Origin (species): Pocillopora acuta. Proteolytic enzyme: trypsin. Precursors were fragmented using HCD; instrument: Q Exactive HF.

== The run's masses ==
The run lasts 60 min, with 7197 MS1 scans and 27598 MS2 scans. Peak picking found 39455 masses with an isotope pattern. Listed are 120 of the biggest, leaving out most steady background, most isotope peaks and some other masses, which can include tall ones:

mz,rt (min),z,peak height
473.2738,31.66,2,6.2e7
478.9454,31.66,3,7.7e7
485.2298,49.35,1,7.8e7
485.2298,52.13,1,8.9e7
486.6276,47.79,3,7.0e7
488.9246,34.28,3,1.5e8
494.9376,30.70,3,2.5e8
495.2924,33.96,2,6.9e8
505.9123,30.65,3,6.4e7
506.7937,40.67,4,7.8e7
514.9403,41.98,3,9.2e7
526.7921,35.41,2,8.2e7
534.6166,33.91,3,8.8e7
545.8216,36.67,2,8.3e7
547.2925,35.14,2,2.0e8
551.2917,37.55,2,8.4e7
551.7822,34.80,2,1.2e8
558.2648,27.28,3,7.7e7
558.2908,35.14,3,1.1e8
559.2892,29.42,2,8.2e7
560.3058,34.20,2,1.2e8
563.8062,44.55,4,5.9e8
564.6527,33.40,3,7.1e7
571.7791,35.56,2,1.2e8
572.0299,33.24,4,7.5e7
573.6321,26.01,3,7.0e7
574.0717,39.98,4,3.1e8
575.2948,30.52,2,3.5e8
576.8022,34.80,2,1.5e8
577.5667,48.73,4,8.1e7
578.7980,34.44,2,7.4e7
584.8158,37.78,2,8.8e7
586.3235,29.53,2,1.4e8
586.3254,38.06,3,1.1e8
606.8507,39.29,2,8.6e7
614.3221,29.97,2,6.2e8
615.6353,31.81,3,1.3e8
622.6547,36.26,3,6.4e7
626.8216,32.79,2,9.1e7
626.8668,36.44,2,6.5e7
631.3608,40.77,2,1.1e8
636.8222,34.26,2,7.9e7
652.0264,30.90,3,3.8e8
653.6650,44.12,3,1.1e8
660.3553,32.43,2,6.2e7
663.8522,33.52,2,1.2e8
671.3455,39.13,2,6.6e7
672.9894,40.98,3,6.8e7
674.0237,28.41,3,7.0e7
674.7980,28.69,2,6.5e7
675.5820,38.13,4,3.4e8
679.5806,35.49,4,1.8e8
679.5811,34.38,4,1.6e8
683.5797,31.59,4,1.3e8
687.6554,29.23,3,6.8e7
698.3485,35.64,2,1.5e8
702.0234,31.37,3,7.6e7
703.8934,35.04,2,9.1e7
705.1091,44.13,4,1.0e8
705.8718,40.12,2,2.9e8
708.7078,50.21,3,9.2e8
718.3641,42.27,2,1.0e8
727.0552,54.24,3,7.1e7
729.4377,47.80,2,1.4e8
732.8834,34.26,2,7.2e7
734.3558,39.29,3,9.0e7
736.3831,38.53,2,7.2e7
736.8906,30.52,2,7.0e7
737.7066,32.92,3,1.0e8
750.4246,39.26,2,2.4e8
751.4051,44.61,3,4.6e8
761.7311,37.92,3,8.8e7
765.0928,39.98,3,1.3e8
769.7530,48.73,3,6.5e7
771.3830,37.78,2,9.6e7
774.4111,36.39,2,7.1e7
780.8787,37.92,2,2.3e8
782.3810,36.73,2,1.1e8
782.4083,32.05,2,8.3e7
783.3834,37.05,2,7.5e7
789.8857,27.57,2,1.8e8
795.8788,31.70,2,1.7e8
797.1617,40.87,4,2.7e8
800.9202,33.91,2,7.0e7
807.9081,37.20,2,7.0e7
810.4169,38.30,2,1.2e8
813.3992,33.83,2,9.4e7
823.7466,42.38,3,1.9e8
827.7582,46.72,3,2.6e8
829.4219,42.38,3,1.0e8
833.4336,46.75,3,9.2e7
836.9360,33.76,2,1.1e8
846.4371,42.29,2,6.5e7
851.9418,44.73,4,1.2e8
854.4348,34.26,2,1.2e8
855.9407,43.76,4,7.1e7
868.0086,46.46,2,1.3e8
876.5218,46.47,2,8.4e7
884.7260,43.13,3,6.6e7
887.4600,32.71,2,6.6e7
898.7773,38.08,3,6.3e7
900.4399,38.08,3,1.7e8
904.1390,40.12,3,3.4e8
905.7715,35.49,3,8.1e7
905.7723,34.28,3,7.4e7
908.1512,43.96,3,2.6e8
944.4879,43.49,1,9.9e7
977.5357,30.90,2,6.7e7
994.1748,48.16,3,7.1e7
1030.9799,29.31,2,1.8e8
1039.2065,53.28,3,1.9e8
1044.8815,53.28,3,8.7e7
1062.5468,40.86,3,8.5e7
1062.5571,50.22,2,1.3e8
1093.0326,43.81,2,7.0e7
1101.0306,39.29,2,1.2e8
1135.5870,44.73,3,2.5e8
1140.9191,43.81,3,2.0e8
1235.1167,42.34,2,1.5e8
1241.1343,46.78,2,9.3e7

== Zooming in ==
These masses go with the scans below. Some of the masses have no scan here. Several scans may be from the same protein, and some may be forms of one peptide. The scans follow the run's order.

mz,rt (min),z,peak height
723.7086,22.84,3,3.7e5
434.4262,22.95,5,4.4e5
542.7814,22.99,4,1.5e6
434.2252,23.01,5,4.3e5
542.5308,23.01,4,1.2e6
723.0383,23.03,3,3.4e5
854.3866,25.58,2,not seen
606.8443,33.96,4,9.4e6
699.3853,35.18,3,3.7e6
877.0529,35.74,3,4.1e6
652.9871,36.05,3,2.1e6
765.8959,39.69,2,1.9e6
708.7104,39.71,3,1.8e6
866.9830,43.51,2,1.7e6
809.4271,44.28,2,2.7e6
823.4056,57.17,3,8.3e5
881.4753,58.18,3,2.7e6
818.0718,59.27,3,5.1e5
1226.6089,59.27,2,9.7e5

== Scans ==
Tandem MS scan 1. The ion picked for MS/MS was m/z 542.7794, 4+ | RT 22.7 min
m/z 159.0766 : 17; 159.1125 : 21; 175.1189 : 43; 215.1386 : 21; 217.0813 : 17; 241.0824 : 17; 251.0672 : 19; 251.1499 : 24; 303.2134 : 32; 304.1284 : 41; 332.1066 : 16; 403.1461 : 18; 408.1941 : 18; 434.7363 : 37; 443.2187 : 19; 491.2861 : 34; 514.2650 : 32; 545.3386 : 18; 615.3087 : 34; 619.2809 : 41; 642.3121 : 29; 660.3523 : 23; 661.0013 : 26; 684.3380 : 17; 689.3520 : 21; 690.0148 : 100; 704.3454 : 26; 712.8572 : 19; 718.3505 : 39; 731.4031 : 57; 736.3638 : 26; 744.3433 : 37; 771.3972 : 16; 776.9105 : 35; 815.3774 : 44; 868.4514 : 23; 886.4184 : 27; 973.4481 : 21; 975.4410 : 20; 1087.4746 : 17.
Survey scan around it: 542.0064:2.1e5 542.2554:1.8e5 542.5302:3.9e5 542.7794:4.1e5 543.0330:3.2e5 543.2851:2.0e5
Likeliest peptide: VSEDAIKQEADLHADIEKR with an M+1 precursor
Reliability: 99%
Source protein: PPM-type phosphatase domain-containing protein (PMEA_00022607, A0AAU9XEV5, Pocillopora meandrina)
Peak annotations: 159.11 a2, 175.12 y1, 217.08 int(SE), 251.15 int(LH), 303.21 y2, 332.11 int(SED), 403.15 int(SEDA), 434.74 y7(2+), 491.29 y8(2+), 545.34 y4, 615.31 b6, 661.00 y17(3+), 690.01 y18(3+), 704.35 y12-17(2+), 712.86 y12(2+), 731.40 y6, 776.91 y13(2+), 868.45 y7

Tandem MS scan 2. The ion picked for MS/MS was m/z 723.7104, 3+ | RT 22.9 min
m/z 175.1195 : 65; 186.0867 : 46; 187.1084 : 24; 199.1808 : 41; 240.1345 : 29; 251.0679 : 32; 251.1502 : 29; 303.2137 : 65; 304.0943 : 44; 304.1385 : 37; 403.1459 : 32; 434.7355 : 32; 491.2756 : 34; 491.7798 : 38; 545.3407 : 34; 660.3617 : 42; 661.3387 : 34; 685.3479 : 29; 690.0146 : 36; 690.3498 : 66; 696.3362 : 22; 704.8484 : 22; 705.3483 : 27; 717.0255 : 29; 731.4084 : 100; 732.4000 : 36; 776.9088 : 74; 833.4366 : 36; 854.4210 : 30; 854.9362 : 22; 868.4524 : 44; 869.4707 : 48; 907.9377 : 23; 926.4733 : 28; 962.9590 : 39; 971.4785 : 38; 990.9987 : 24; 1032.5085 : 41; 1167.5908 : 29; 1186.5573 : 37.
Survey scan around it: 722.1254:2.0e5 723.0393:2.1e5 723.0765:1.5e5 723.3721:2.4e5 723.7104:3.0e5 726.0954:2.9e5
Likeliest peptide: VSEDAIKQEADLHADIEKR with an M+2 precursor
Reliability: 99%
Source protein: PPM-type phosphatase domain-containing protein (PMEA_00022607, A0AAU9XEV5, Pocillopora meandrina)
Peak annotations: 175.12 y1, 187.11 b2, 251.15 int(LH), 303.21 y2, 403.15 int(SEDA), 434.74 y7(2+), 491.28 y8(2+), 491.78 y8(2+) iso1, 545.34 y4, 660.36 y5, 690.01 y18(3+), 690.35 y18(3+) iso1, 717.03 precursor-18(3+), 731.41 y6, 776.91 y13(2+), 833.44 y14(2+), 854.42 b8-17, 868.45 y7, 926.47 y16(2+), 991.00 y17(2+), 1167.59 y10, 1186.56 b11

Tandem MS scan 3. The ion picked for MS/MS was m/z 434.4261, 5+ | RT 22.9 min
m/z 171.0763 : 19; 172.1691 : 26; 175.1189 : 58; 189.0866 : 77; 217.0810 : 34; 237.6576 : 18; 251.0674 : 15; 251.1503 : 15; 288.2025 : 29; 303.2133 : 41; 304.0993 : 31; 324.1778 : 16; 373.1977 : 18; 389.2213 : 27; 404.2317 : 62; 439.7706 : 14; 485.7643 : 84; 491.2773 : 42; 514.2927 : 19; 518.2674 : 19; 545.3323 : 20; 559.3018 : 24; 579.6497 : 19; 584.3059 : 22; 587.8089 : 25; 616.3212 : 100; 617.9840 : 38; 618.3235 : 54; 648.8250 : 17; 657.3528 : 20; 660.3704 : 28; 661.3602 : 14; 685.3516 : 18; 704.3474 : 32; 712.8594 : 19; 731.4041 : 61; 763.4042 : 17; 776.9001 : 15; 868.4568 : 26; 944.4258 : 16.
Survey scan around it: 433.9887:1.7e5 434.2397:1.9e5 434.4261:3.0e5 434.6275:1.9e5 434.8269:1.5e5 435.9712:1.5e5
Likeliest peptide: VSEDAIKQEADLHADIEKR with an M+1 precursor
Reliability: 99%
Source protein: PPM-type phosphatase domain-containing protein (PMEA_00022607, A0AAU9XEV5, Pocillopora meandrina)
Peak annotations: 175.12 y1, 303.21 y2, 491.28 y8(2+), 518.27 y13(3+), 545.33 y4, 579.65 y15(3+), 584.31 y10(2+), 617.98 y16(3+), 618.32 y16(3+) iso1, 648.83 y11(2+), 660.37 y5, 704.35 y12-17(2+), 712.86 y12(2+), 731.40 y6, 776.90 y13(2+), 868.46 y7

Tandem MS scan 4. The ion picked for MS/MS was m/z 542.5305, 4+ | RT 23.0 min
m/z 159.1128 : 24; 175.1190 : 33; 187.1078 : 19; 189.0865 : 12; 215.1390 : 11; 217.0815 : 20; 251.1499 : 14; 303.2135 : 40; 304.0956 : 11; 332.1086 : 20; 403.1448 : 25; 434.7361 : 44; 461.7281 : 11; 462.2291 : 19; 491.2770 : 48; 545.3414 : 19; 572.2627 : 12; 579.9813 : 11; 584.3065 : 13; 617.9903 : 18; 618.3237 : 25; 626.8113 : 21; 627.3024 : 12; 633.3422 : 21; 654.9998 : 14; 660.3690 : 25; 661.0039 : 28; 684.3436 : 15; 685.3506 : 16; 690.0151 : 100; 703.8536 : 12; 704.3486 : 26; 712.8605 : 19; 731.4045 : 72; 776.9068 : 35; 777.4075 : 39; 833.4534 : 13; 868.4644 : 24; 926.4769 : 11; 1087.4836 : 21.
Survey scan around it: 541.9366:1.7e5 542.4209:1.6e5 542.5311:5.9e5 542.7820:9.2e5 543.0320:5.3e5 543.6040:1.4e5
Likeliest peptide: VSEDAIKQEADLHADIEKR
Reliability: 99%
Source protein: PPM-type phosphatase domain-containing protein (PMEA_00022607, A0AAU9XEV5, Pocillopora meandrina)
Peak annotations: 159.11 a2, 175.12 y1, 187.11 b2, 189.09 int(SE-28), 217.08 int(SE), 251.15 int(LH), 303.21 y2, 332.11 int(SED), 403.14 int(SEDA), 434.74 y7(2+), 491.28 y8(2+), 545.34 y4, 584.31 y10(2+), 617.99 y16(3+), 618.32 y16(3+) iso1, 660.37 y5, 661.00 y17(3+), 690.02 y18(3+), 703.85 y12-18(2+), 704.35 y12-17(2+), 712.86 y12(2+), 731.40 y6, 776.91 y13(2+), 777.41 y13(2+) iso1, 833.45 y14(2+), 868.46 y7, 926.48 y16(2+)

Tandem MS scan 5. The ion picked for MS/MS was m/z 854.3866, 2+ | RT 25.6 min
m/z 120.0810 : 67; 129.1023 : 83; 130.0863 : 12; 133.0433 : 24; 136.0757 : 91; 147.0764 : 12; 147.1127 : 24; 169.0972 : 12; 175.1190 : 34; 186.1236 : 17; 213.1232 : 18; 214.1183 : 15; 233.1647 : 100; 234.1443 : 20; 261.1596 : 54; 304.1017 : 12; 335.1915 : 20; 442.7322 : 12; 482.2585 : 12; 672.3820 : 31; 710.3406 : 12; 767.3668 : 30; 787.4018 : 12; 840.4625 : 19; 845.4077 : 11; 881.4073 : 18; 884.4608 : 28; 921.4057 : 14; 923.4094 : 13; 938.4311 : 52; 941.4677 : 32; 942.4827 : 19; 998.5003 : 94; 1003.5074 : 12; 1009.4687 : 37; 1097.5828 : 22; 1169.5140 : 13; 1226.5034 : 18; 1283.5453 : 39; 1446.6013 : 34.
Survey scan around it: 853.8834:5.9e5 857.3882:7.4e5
Likeliest peptide: FIYGGC(+57.02)AGNGNNFTSK with an M+1 precursor
Reliability: 99%
Source protein: BPTI/Kunitz inhibitor domain-containing protein (pdam_00006607, A0A3M6T8S7, Pocillopora damicornis)
Peak annotations: 120.08 imm. F, 129.10 y1-18, 130.09 y1-17, 133.04 imm. C(cam), 136.08 imm. Y, 147.11 y1, 233.16 a2, 234.14 y2, 261.16 b2, 335.19 y3, 482.26 y4, 710.34 y6, 767.37 y7, 881.41 y8, 921.41 y9-17, 938.43 y9, 1009.47 y10, 1283.55 y13, 1446.60 y14

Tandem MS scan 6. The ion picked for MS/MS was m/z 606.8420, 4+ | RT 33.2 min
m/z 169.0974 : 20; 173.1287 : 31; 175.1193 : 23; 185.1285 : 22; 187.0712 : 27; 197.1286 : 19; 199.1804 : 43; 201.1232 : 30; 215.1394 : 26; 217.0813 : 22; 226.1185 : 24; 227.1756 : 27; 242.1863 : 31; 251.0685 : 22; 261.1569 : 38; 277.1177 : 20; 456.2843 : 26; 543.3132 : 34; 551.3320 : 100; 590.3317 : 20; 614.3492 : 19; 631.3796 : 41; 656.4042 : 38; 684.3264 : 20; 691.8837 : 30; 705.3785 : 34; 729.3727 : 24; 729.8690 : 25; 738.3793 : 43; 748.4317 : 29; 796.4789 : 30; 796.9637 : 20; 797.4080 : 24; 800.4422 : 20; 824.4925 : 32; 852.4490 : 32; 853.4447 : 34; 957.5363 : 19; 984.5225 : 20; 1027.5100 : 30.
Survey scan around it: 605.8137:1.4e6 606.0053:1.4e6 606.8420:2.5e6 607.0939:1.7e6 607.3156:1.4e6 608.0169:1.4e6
Likeliest peptide: TVKDVLPALENNKEQISGLINK with an M+1 precursor
Reliability: 85%
Source protein: Prefoldin subunit 2 (pdam_00001842, A0A3M6TNW9, Pocillopora damicornis)
Peak annotations: 173.13 a2, 201.12 b2, 261.16 y2, 456.28 int(KDVL), 543.31 b5, 614.35 y6-17, 631.38 y6, 656.40 b6, 800.44 y14(2+), 824.49 b8

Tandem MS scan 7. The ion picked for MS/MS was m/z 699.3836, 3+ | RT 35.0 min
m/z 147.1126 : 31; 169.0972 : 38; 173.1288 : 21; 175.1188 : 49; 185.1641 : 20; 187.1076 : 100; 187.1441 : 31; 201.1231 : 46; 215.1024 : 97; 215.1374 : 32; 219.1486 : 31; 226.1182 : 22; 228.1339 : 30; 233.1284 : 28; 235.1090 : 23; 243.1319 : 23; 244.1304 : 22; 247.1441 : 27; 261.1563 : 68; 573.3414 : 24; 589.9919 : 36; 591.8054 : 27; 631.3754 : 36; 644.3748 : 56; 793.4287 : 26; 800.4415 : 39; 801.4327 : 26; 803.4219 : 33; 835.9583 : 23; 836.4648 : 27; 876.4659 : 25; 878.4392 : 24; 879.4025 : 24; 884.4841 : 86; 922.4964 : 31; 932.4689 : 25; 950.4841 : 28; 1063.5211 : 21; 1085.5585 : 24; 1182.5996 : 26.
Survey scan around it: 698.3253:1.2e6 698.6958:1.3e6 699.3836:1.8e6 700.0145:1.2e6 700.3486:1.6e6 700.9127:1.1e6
Likeliest peptide: DVLPALENNKEQISGLINK with an M+1 precursor
Reliability: 90%
Source protein: Prefoldin subunit 2 (pdam_00001842, A0A3M6TNW9, Pocillopora damicornis)
Peak annotations: 147.11 y1, 187.11 a2, 215.10 b2, 244.13 y2-17, 261.16 y2, 589.99 y16(3+), 631.38 y6, 800.44 y14(2+), 835.96 y15(2+), 836.46 y15(2+) iso1, 884.48 y16(2+)

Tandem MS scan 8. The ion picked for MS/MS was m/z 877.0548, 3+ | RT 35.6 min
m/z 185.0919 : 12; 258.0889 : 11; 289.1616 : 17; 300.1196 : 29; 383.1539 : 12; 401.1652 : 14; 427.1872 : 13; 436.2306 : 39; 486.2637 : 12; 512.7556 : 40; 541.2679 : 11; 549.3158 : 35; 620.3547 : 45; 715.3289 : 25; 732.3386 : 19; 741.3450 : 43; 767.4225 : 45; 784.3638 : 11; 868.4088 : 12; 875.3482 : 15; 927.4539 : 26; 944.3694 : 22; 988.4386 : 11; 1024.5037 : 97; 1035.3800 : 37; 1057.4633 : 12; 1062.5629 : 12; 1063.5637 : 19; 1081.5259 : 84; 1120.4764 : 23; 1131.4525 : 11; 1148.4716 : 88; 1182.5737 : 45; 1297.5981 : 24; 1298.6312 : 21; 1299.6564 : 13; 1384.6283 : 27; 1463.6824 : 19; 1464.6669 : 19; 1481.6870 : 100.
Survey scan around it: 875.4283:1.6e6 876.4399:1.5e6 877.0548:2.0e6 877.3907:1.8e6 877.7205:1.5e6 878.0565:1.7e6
Likeliest peptide: KEEVNDC(+57.02)C(+57.02)LPSDTGPC(+57.02)FALFNR
Reliability: 99%
Source protein: BPTI/Kunitz inhibitor domain-containing protein (pdam_00006607, A0A3M6T8S7, Pocillopora damicornis)
Peak annotations: 185.09 b3-18(2+), 258.09 int(PC(+57.02)), 289.16 y2, 300.12 int(PSD), 401.17 int(PSDT), 436.23 y3, 512.76 y8(2+), 541.27 y9(2+), 549.32 y4, 620.35 y5, 715.33 b6, 732.34 y13-18(2+), 741.35 y13(2+), 767.42 y6, 875.35 b7, 927.45 y7, 1024.50 y8, 1035.38 b8, 1081.53 y9, 1120.48 a9, 1131.45 b9-17, 1148.47 b9, 1182.57 y10, 1297.60 y11, 1384.63 y12, 1463.68 y13-18, 1464.67 y13-17, 1481.69 y13

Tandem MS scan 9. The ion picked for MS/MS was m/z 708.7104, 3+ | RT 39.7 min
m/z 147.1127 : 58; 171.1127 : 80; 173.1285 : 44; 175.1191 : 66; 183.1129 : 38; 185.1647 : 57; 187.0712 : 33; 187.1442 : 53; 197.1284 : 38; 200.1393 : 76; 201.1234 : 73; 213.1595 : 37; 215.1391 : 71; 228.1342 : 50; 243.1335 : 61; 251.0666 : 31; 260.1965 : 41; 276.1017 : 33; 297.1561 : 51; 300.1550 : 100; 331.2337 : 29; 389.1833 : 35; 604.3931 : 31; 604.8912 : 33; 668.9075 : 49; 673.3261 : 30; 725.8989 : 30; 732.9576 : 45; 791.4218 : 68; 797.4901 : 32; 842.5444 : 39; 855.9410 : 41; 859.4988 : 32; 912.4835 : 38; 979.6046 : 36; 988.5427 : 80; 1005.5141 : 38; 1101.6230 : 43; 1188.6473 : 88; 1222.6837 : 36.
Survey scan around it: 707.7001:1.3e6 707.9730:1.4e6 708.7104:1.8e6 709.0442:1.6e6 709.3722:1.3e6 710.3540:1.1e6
Likeliest peptide: IGELEMEVNEHGIVIEALK with an M+1 precursor
Reliability: 99%
Source protein: Prefoldin subunit 2 (pdam_00001842, A0A3M6TNW9, Pocillopora damicornis)
Peak annotations: 147.11 y1, 171.11 b2, 260.20 y2, 300.16 b3, 331.23 y3, 673.33 b6, 725.90 y13(2+), 791.42 y14(2+), 842.54 y8, 855.94 y15(2+), 912.48 y16(2+), 979.60 y9, 1005.51 y18(2+), 1222.68 y11

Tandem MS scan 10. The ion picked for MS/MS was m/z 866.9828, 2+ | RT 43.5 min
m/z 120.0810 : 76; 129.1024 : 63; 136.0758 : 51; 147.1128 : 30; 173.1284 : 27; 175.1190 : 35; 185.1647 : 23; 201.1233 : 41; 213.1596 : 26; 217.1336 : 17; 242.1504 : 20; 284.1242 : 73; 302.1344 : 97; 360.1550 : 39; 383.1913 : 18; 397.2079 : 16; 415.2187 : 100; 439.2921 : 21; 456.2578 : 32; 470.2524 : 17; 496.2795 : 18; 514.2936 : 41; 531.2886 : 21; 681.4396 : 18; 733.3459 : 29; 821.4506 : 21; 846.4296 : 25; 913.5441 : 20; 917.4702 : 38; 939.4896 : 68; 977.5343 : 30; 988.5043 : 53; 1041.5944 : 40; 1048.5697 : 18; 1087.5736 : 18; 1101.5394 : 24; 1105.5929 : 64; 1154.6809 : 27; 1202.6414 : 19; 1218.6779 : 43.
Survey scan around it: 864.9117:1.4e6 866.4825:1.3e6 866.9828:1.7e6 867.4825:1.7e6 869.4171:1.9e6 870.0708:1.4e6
Likeliest peptide: DSVLVIGAGVTM(+15.99)IEALK with an M+1 precursor
Reliability: 90%
Source protein: Transketolase (pdam_00003282, A0A3M6TIH2, Pocillopora damicornis)
Peak annotations: 129.10 y1-18, 147.11 y1, 242.15 int(IGA), 284.12 b3-18, 302.13 b3, 397.21 b4-18, 415.22 b4, 496.28 b5-18, 821.45 y7, 977.53 y9, 1041.59 y11-64, 1048.57 y10, 1087.57 y11-18, 1105.59 y11, 1154.68 y12-64, 1218.68 y12
Probable co-eluting peptide: GDLPFDVAALSDGDLAR (2+), giving 175.12 y1, 383.19 b4, 531.29 y5, 733.35 y7, 846.43 y8, 917.47 y9, 988.50 y10

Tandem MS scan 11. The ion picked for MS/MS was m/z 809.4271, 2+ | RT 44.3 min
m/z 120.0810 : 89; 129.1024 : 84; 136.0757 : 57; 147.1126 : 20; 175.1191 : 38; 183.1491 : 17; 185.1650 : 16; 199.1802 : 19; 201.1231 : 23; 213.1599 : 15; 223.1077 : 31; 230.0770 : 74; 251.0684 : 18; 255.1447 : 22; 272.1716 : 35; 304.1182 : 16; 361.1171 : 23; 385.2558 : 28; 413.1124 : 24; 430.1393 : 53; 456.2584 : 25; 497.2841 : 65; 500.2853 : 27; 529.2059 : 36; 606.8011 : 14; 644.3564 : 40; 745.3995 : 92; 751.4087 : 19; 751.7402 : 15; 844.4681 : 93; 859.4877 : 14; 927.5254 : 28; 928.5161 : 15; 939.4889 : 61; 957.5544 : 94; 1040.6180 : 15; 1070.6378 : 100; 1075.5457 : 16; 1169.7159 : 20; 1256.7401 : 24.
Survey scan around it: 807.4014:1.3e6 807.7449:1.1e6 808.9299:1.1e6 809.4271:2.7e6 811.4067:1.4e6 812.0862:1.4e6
Likeliest peptide: DNMSVILVTFPGAPR with an M+1 precursor
Reliability: 99%
Source protein: PPM-type phosphatase domain-containing protein (PMEA_00022607, A0AAU9XEV5, Pocillopora meandrina)
Peak annotations: 120.08 imm. F, 175.12 y1, 185.17 int(VI-28), 201.12 int(VT), 213.16 int(VI), 230.08 b2, 255.14 y2-17, 272.17 y2, 361.12 b3, 430.14 b4-18, 497.28 y5, 529.21 b5-18, 644.36 y6, 745.40 y7, 751.41 y14(2+), 844.47 y8, 957.55 y9, 1070.64 y10, 1169.72 y11, 1256.74 y12

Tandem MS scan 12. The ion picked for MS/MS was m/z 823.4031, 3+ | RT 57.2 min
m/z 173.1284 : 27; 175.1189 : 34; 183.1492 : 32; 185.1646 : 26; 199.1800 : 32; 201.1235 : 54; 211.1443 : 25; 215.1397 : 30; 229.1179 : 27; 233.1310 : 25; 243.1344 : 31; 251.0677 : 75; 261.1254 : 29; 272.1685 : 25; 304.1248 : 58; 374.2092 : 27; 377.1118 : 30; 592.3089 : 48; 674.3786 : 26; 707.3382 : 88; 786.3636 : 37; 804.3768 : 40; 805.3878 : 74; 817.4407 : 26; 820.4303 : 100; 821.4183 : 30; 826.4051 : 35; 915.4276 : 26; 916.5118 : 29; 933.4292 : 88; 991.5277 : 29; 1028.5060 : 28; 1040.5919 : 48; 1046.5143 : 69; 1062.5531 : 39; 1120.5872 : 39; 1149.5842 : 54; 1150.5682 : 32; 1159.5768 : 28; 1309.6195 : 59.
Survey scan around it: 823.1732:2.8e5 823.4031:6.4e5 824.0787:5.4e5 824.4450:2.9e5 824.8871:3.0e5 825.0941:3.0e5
Likeliest peptide: M(+15.99)LLSDDLELIC(+57.02)SELLDTC(+57.02)LAK
Reliability: 99%
Source protein: PPM-type phosphatase domain-containing protein (PMEA_00022607, A0AAU9XEV5, Pocillopora meandrina)
Peak annotations: 201.12 y2-17, 215.14 int(LE-28), 229.12 int(DL), 233.13 a2, 243.13 int(LE), 261.13 b2, 374.21 b3, 377.11 int(C(+57.02)SE), 592.31 y5, 707.34 y6, 786.36 b7-18, 804.38 b7, 820.43 y7, 915.43 b8-18, 933.43 b8, 1028.51 b9-18, 1046.51 b9, 1062.55 y9, 1149.58 y10, 1159.58 b10, 1309.62 y11

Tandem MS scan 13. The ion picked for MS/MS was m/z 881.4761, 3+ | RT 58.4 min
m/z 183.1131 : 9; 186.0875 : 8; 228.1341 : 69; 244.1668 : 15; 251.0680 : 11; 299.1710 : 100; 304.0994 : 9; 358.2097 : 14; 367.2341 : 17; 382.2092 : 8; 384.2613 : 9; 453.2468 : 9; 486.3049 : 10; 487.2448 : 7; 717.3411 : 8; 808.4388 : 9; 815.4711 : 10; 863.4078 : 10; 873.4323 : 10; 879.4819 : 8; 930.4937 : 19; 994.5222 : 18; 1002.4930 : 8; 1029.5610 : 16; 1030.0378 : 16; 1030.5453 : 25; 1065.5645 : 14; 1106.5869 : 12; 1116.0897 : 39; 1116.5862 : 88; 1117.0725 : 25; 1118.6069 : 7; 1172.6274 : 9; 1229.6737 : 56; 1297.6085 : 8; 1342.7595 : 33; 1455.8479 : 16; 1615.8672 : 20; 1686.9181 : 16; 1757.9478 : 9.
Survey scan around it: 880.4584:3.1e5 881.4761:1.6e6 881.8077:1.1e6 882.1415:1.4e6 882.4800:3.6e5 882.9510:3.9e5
Likeliest peptide: INAITAATEAAC(+57.02)LILSVDETVKNPK
Reliability: 99%
Source protein: T-complex protein 1 subunit eta (pdam_00014455, A0A3M6U6W6, Pocillopora damicornis)
Peak annotations: 186.09 int(NA), 228.13 b2, 244.17 y2, 299.17 b3, 358.21 y3, 486.30 y4, 808.44 y14(2+), 815.47 y7, 879.48 y16(2+), 930.49 y8, 994.52 y18(2+), 1029.56 y9, 1030.04 y19(2+), 1030.55 y19(2+) iso1, 1065.56 y20(2+), 1116.09 y21(2+), 1116.59 y10, 1172.63 y22(2+), 1229.67 y11, 1342.76 y12, 1455.85 y13, 1615.87 y14, 1686.92 y15, 1757.95 y16

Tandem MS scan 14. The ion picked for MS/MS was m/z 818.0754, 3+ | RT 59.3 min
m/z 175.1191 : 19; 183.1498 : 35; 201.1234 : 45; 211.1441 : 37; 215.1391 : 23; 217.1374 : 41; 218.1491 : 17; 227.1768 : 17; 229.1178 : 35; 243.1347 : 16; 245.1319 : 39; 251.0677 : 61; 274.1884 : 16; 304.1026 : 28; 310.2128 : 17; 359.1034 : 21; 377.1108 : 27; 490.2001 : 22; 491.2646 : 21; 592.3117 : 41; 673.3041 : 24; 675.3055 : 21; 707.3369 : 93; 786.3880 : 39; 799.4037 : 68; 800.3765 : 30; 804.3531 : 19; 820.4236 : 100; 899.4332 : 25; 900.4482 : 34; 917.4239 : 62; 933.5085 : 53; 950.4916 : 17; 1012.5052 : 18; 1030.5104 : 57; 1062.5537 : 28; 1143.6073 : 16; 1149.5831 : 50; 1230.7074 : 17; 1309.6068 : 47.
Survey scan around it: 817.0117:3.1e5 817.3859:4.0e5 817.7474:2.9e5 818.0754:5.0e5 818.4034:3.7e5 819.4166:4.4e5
Against scan 12, this peptide measures about 15.98 Da lighter. Recurring here: that scan's y5, y6, y7, y9, y10 and y11. Moved by the same mass: scan 12's b9 to 1030.51, b10 to 1143.61.
Likeliest peptide: MLLSDDLELIC(+57.02)SELLDTC(+57.02)LAK
Reliability: 99%
Source protein: PPM-type phosphatase domain-containing protein (PMEA_00022607, A0AAU9XEV5, Pocillopora meandrina)
Peak annotations: 201.12 y2-17, 215.14 int(LE-28), 217.14 a2, 218.15 y2, 227.18 int(LL), 229.12 int(DL), 243.13 int(LE), 245.13 b2, 359.10 int(C(+57.02)SE-18), 377.11 int(C(+57.02)SE), 490.20 int(IC(+57.02)SE), 491.26 y4, 592.31 y5, 675.31 b6, 707.34 y6, 820.42 y7, 899.43 b8-18, 917.42 b8, 933.51 y8, 1012.51 b9-18, 1030.51 b9, 1062.55 y9, 1143.61 b10, 1149.58 y10, 1309.61 y11

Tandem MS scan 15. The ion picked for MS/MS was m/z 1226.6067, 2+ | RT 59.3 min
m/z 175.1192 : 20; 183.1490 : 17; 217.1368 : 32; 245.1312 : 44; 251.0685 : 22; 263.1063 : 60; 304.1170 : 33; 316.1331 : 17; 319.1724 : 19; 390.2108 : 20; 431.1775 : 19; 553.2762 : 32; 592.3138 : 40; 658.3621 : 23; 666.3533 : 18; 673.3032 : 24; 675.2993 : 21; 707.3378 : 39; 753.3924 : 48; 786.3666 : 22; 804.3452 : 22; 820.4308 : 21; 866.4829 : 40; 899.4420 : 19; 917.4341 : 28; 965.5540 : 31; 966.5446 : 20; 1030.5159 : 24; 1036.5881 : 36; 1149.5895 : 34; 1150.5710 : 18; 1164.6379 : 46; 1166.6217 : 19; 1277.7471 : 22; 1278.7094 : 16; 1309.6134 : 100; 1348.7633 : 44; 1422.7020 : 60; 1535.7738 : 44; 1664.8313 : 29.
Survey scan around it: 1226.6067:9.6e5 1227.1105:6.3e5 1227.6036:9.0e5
Same neutral mass as scan 14, in a different charge state and at about the same time. Shared peaks include scan 14's b6, b8, b9, y5, y6, y7, y10 and y11.
Likeliest peptide: MLLSDDLELIC(+57.02)SELLDTC(+57.02)LAK
Reliability: 99%
Source protein: PPM-type phosphatase domain-containing protein (PMEA_00022607, A0AAU9XEV5, Pocillopora meandrina)
Peak annotations: 217.14 a2, 245.13 b2, 431.18 int(LSDD), 592.31 y5, 675.30 b6, 707.34 y6, 820.43 y7, 917.43 b8, 1030.52 b9, 1149.59 y10, 1309.61 y11, 1422.70 y12, 1535.77 y13, 1664.83 y14

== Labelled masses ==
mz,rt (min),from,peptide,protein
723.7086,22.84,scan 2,VSEDAIKQEADLHADIEKR with an M+2 precursor,PPM-type phosphatase domain-containing protein (A0AAU9XEV5)
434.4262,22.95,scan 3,VSEDAIKQEADLHADIEKR with an M+1 precursor,PPM-type phosphatase domain-containing protein (A0AAU9XEV5)
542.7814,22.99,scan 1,VSEDAIKQEADLHADIEKR with an M+1 precursor,PPM-type phosphatase domain-containing protein (A0AAU9XEV5)
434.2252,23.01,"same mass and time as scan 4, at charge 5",VSEDAIKQEADLHADIEKR,PPM-type phosphatase domain-containing protein (A0AAU9XEV5)
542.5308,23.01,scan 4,VSEDAIKQEADLHADIEKR,PPM-type phosphatase domain-containing protein (A0AAU9XEV5)
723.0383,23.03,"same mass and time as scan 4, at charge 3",VSEDAIKQEADLHADIEKR,PPM-type phosphatase domain-containing protein (A0AAU9XEV5)
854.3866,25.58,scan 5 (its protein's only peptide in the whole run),FIYGGC(+57.02)AGNGNNFTSK with an M+1 precursor,BPTI/Kunitz inhibitor domain-containing protein (A0A3M6T8S7) (rests on one peptide)
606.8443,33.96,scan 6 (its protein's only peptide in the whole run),TVKDVLPALENNKEQISGLINK with an M+1 precursor,Prefoldin subunit 2 (A0A3M6TNW9) (rests on one peptide)
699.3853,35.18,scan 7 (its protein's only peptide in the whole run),DVLPALENNKEQISGLINK with an M+1 precursor,Prefoldin subunit 2 (A0A3M6TNW9) (rests on one peptide)
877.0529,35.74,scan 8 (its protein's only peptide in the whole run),KEEVNDC(+57.02)C(+57.02)LPSDTGPC(+57.02)FALFNR,BPTI/Kunitz inhibitor domain-containing protein (A0A3M6T8S7) (rests on one peptide)
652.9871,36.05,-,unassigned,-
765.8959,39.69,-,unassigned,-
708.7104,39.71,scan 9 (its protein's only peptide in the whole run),IGELEMEVNEHGIVIEALK with an M+1 precursor,Prefoldin subunit 2 (A0A3M6TNW9) (rests on one peptide)
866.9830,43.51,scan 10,DSVLVIGAGVTM(+15.99)IEALK with an M+1 precursor,Transketolase (A0A3M6TIH2)
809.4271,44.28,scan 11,DNMSVILVTFPGAPR with an M+1 precursor,PPM-type phosphatase domain-containing protein (A0AAU9XEV5)
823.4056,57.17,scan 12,M(+15.99)LLSDDLELIC(+57.02)SELLDTC(+57.02)LAK,PPM-type phosphatase domain-containing protein (A0AAU9XEV5)
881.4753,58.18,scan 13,INAITAATEAAC(+57.02)LILSVDETVKNPK,T-complex protein 1 subunit eta (A0A3M6U6W6)
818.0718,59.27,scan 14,MLLSDDLELIC(+57.02)SELLDTC(+57.02)LAK,PPM-type phosphatase domain-containing protein (A0AAU9XEV5)
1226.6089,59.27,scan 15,MLLSDDLELIC(+57.02)SELLDTC(+57.02)LAK,PPM-type phosphatase domain-containing protein (A0AAU9XEV5)

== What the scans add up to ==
- Scans 1, 2, 3, 4, 11, 12, 14 and 15: 3 peptides of PPM-type phosphatase domain-containing protein (PMEA_00022607, A0AAU9XEV5, Pocillopora meandrina). These scans cover residues 262-282 and 286-319 of its 388 residues.
- Scans 5 and 8: 2 peptides of BPTI/Kunitz inhibitor domain-containing protein (pdam_00006607, A0A3M6T8S7, Pocillopora damicornis). These scans cover residues 75-96 and 109-124 of its 211 residues.
- Scans 6, 7 and 9: 3 peptides of Prefoldin subunit 2 (pdam_00001842, A0A3M6TNW9, Pocillopora damicornis). These scans cover residues 38-56 and 76-97 of its 148 residues.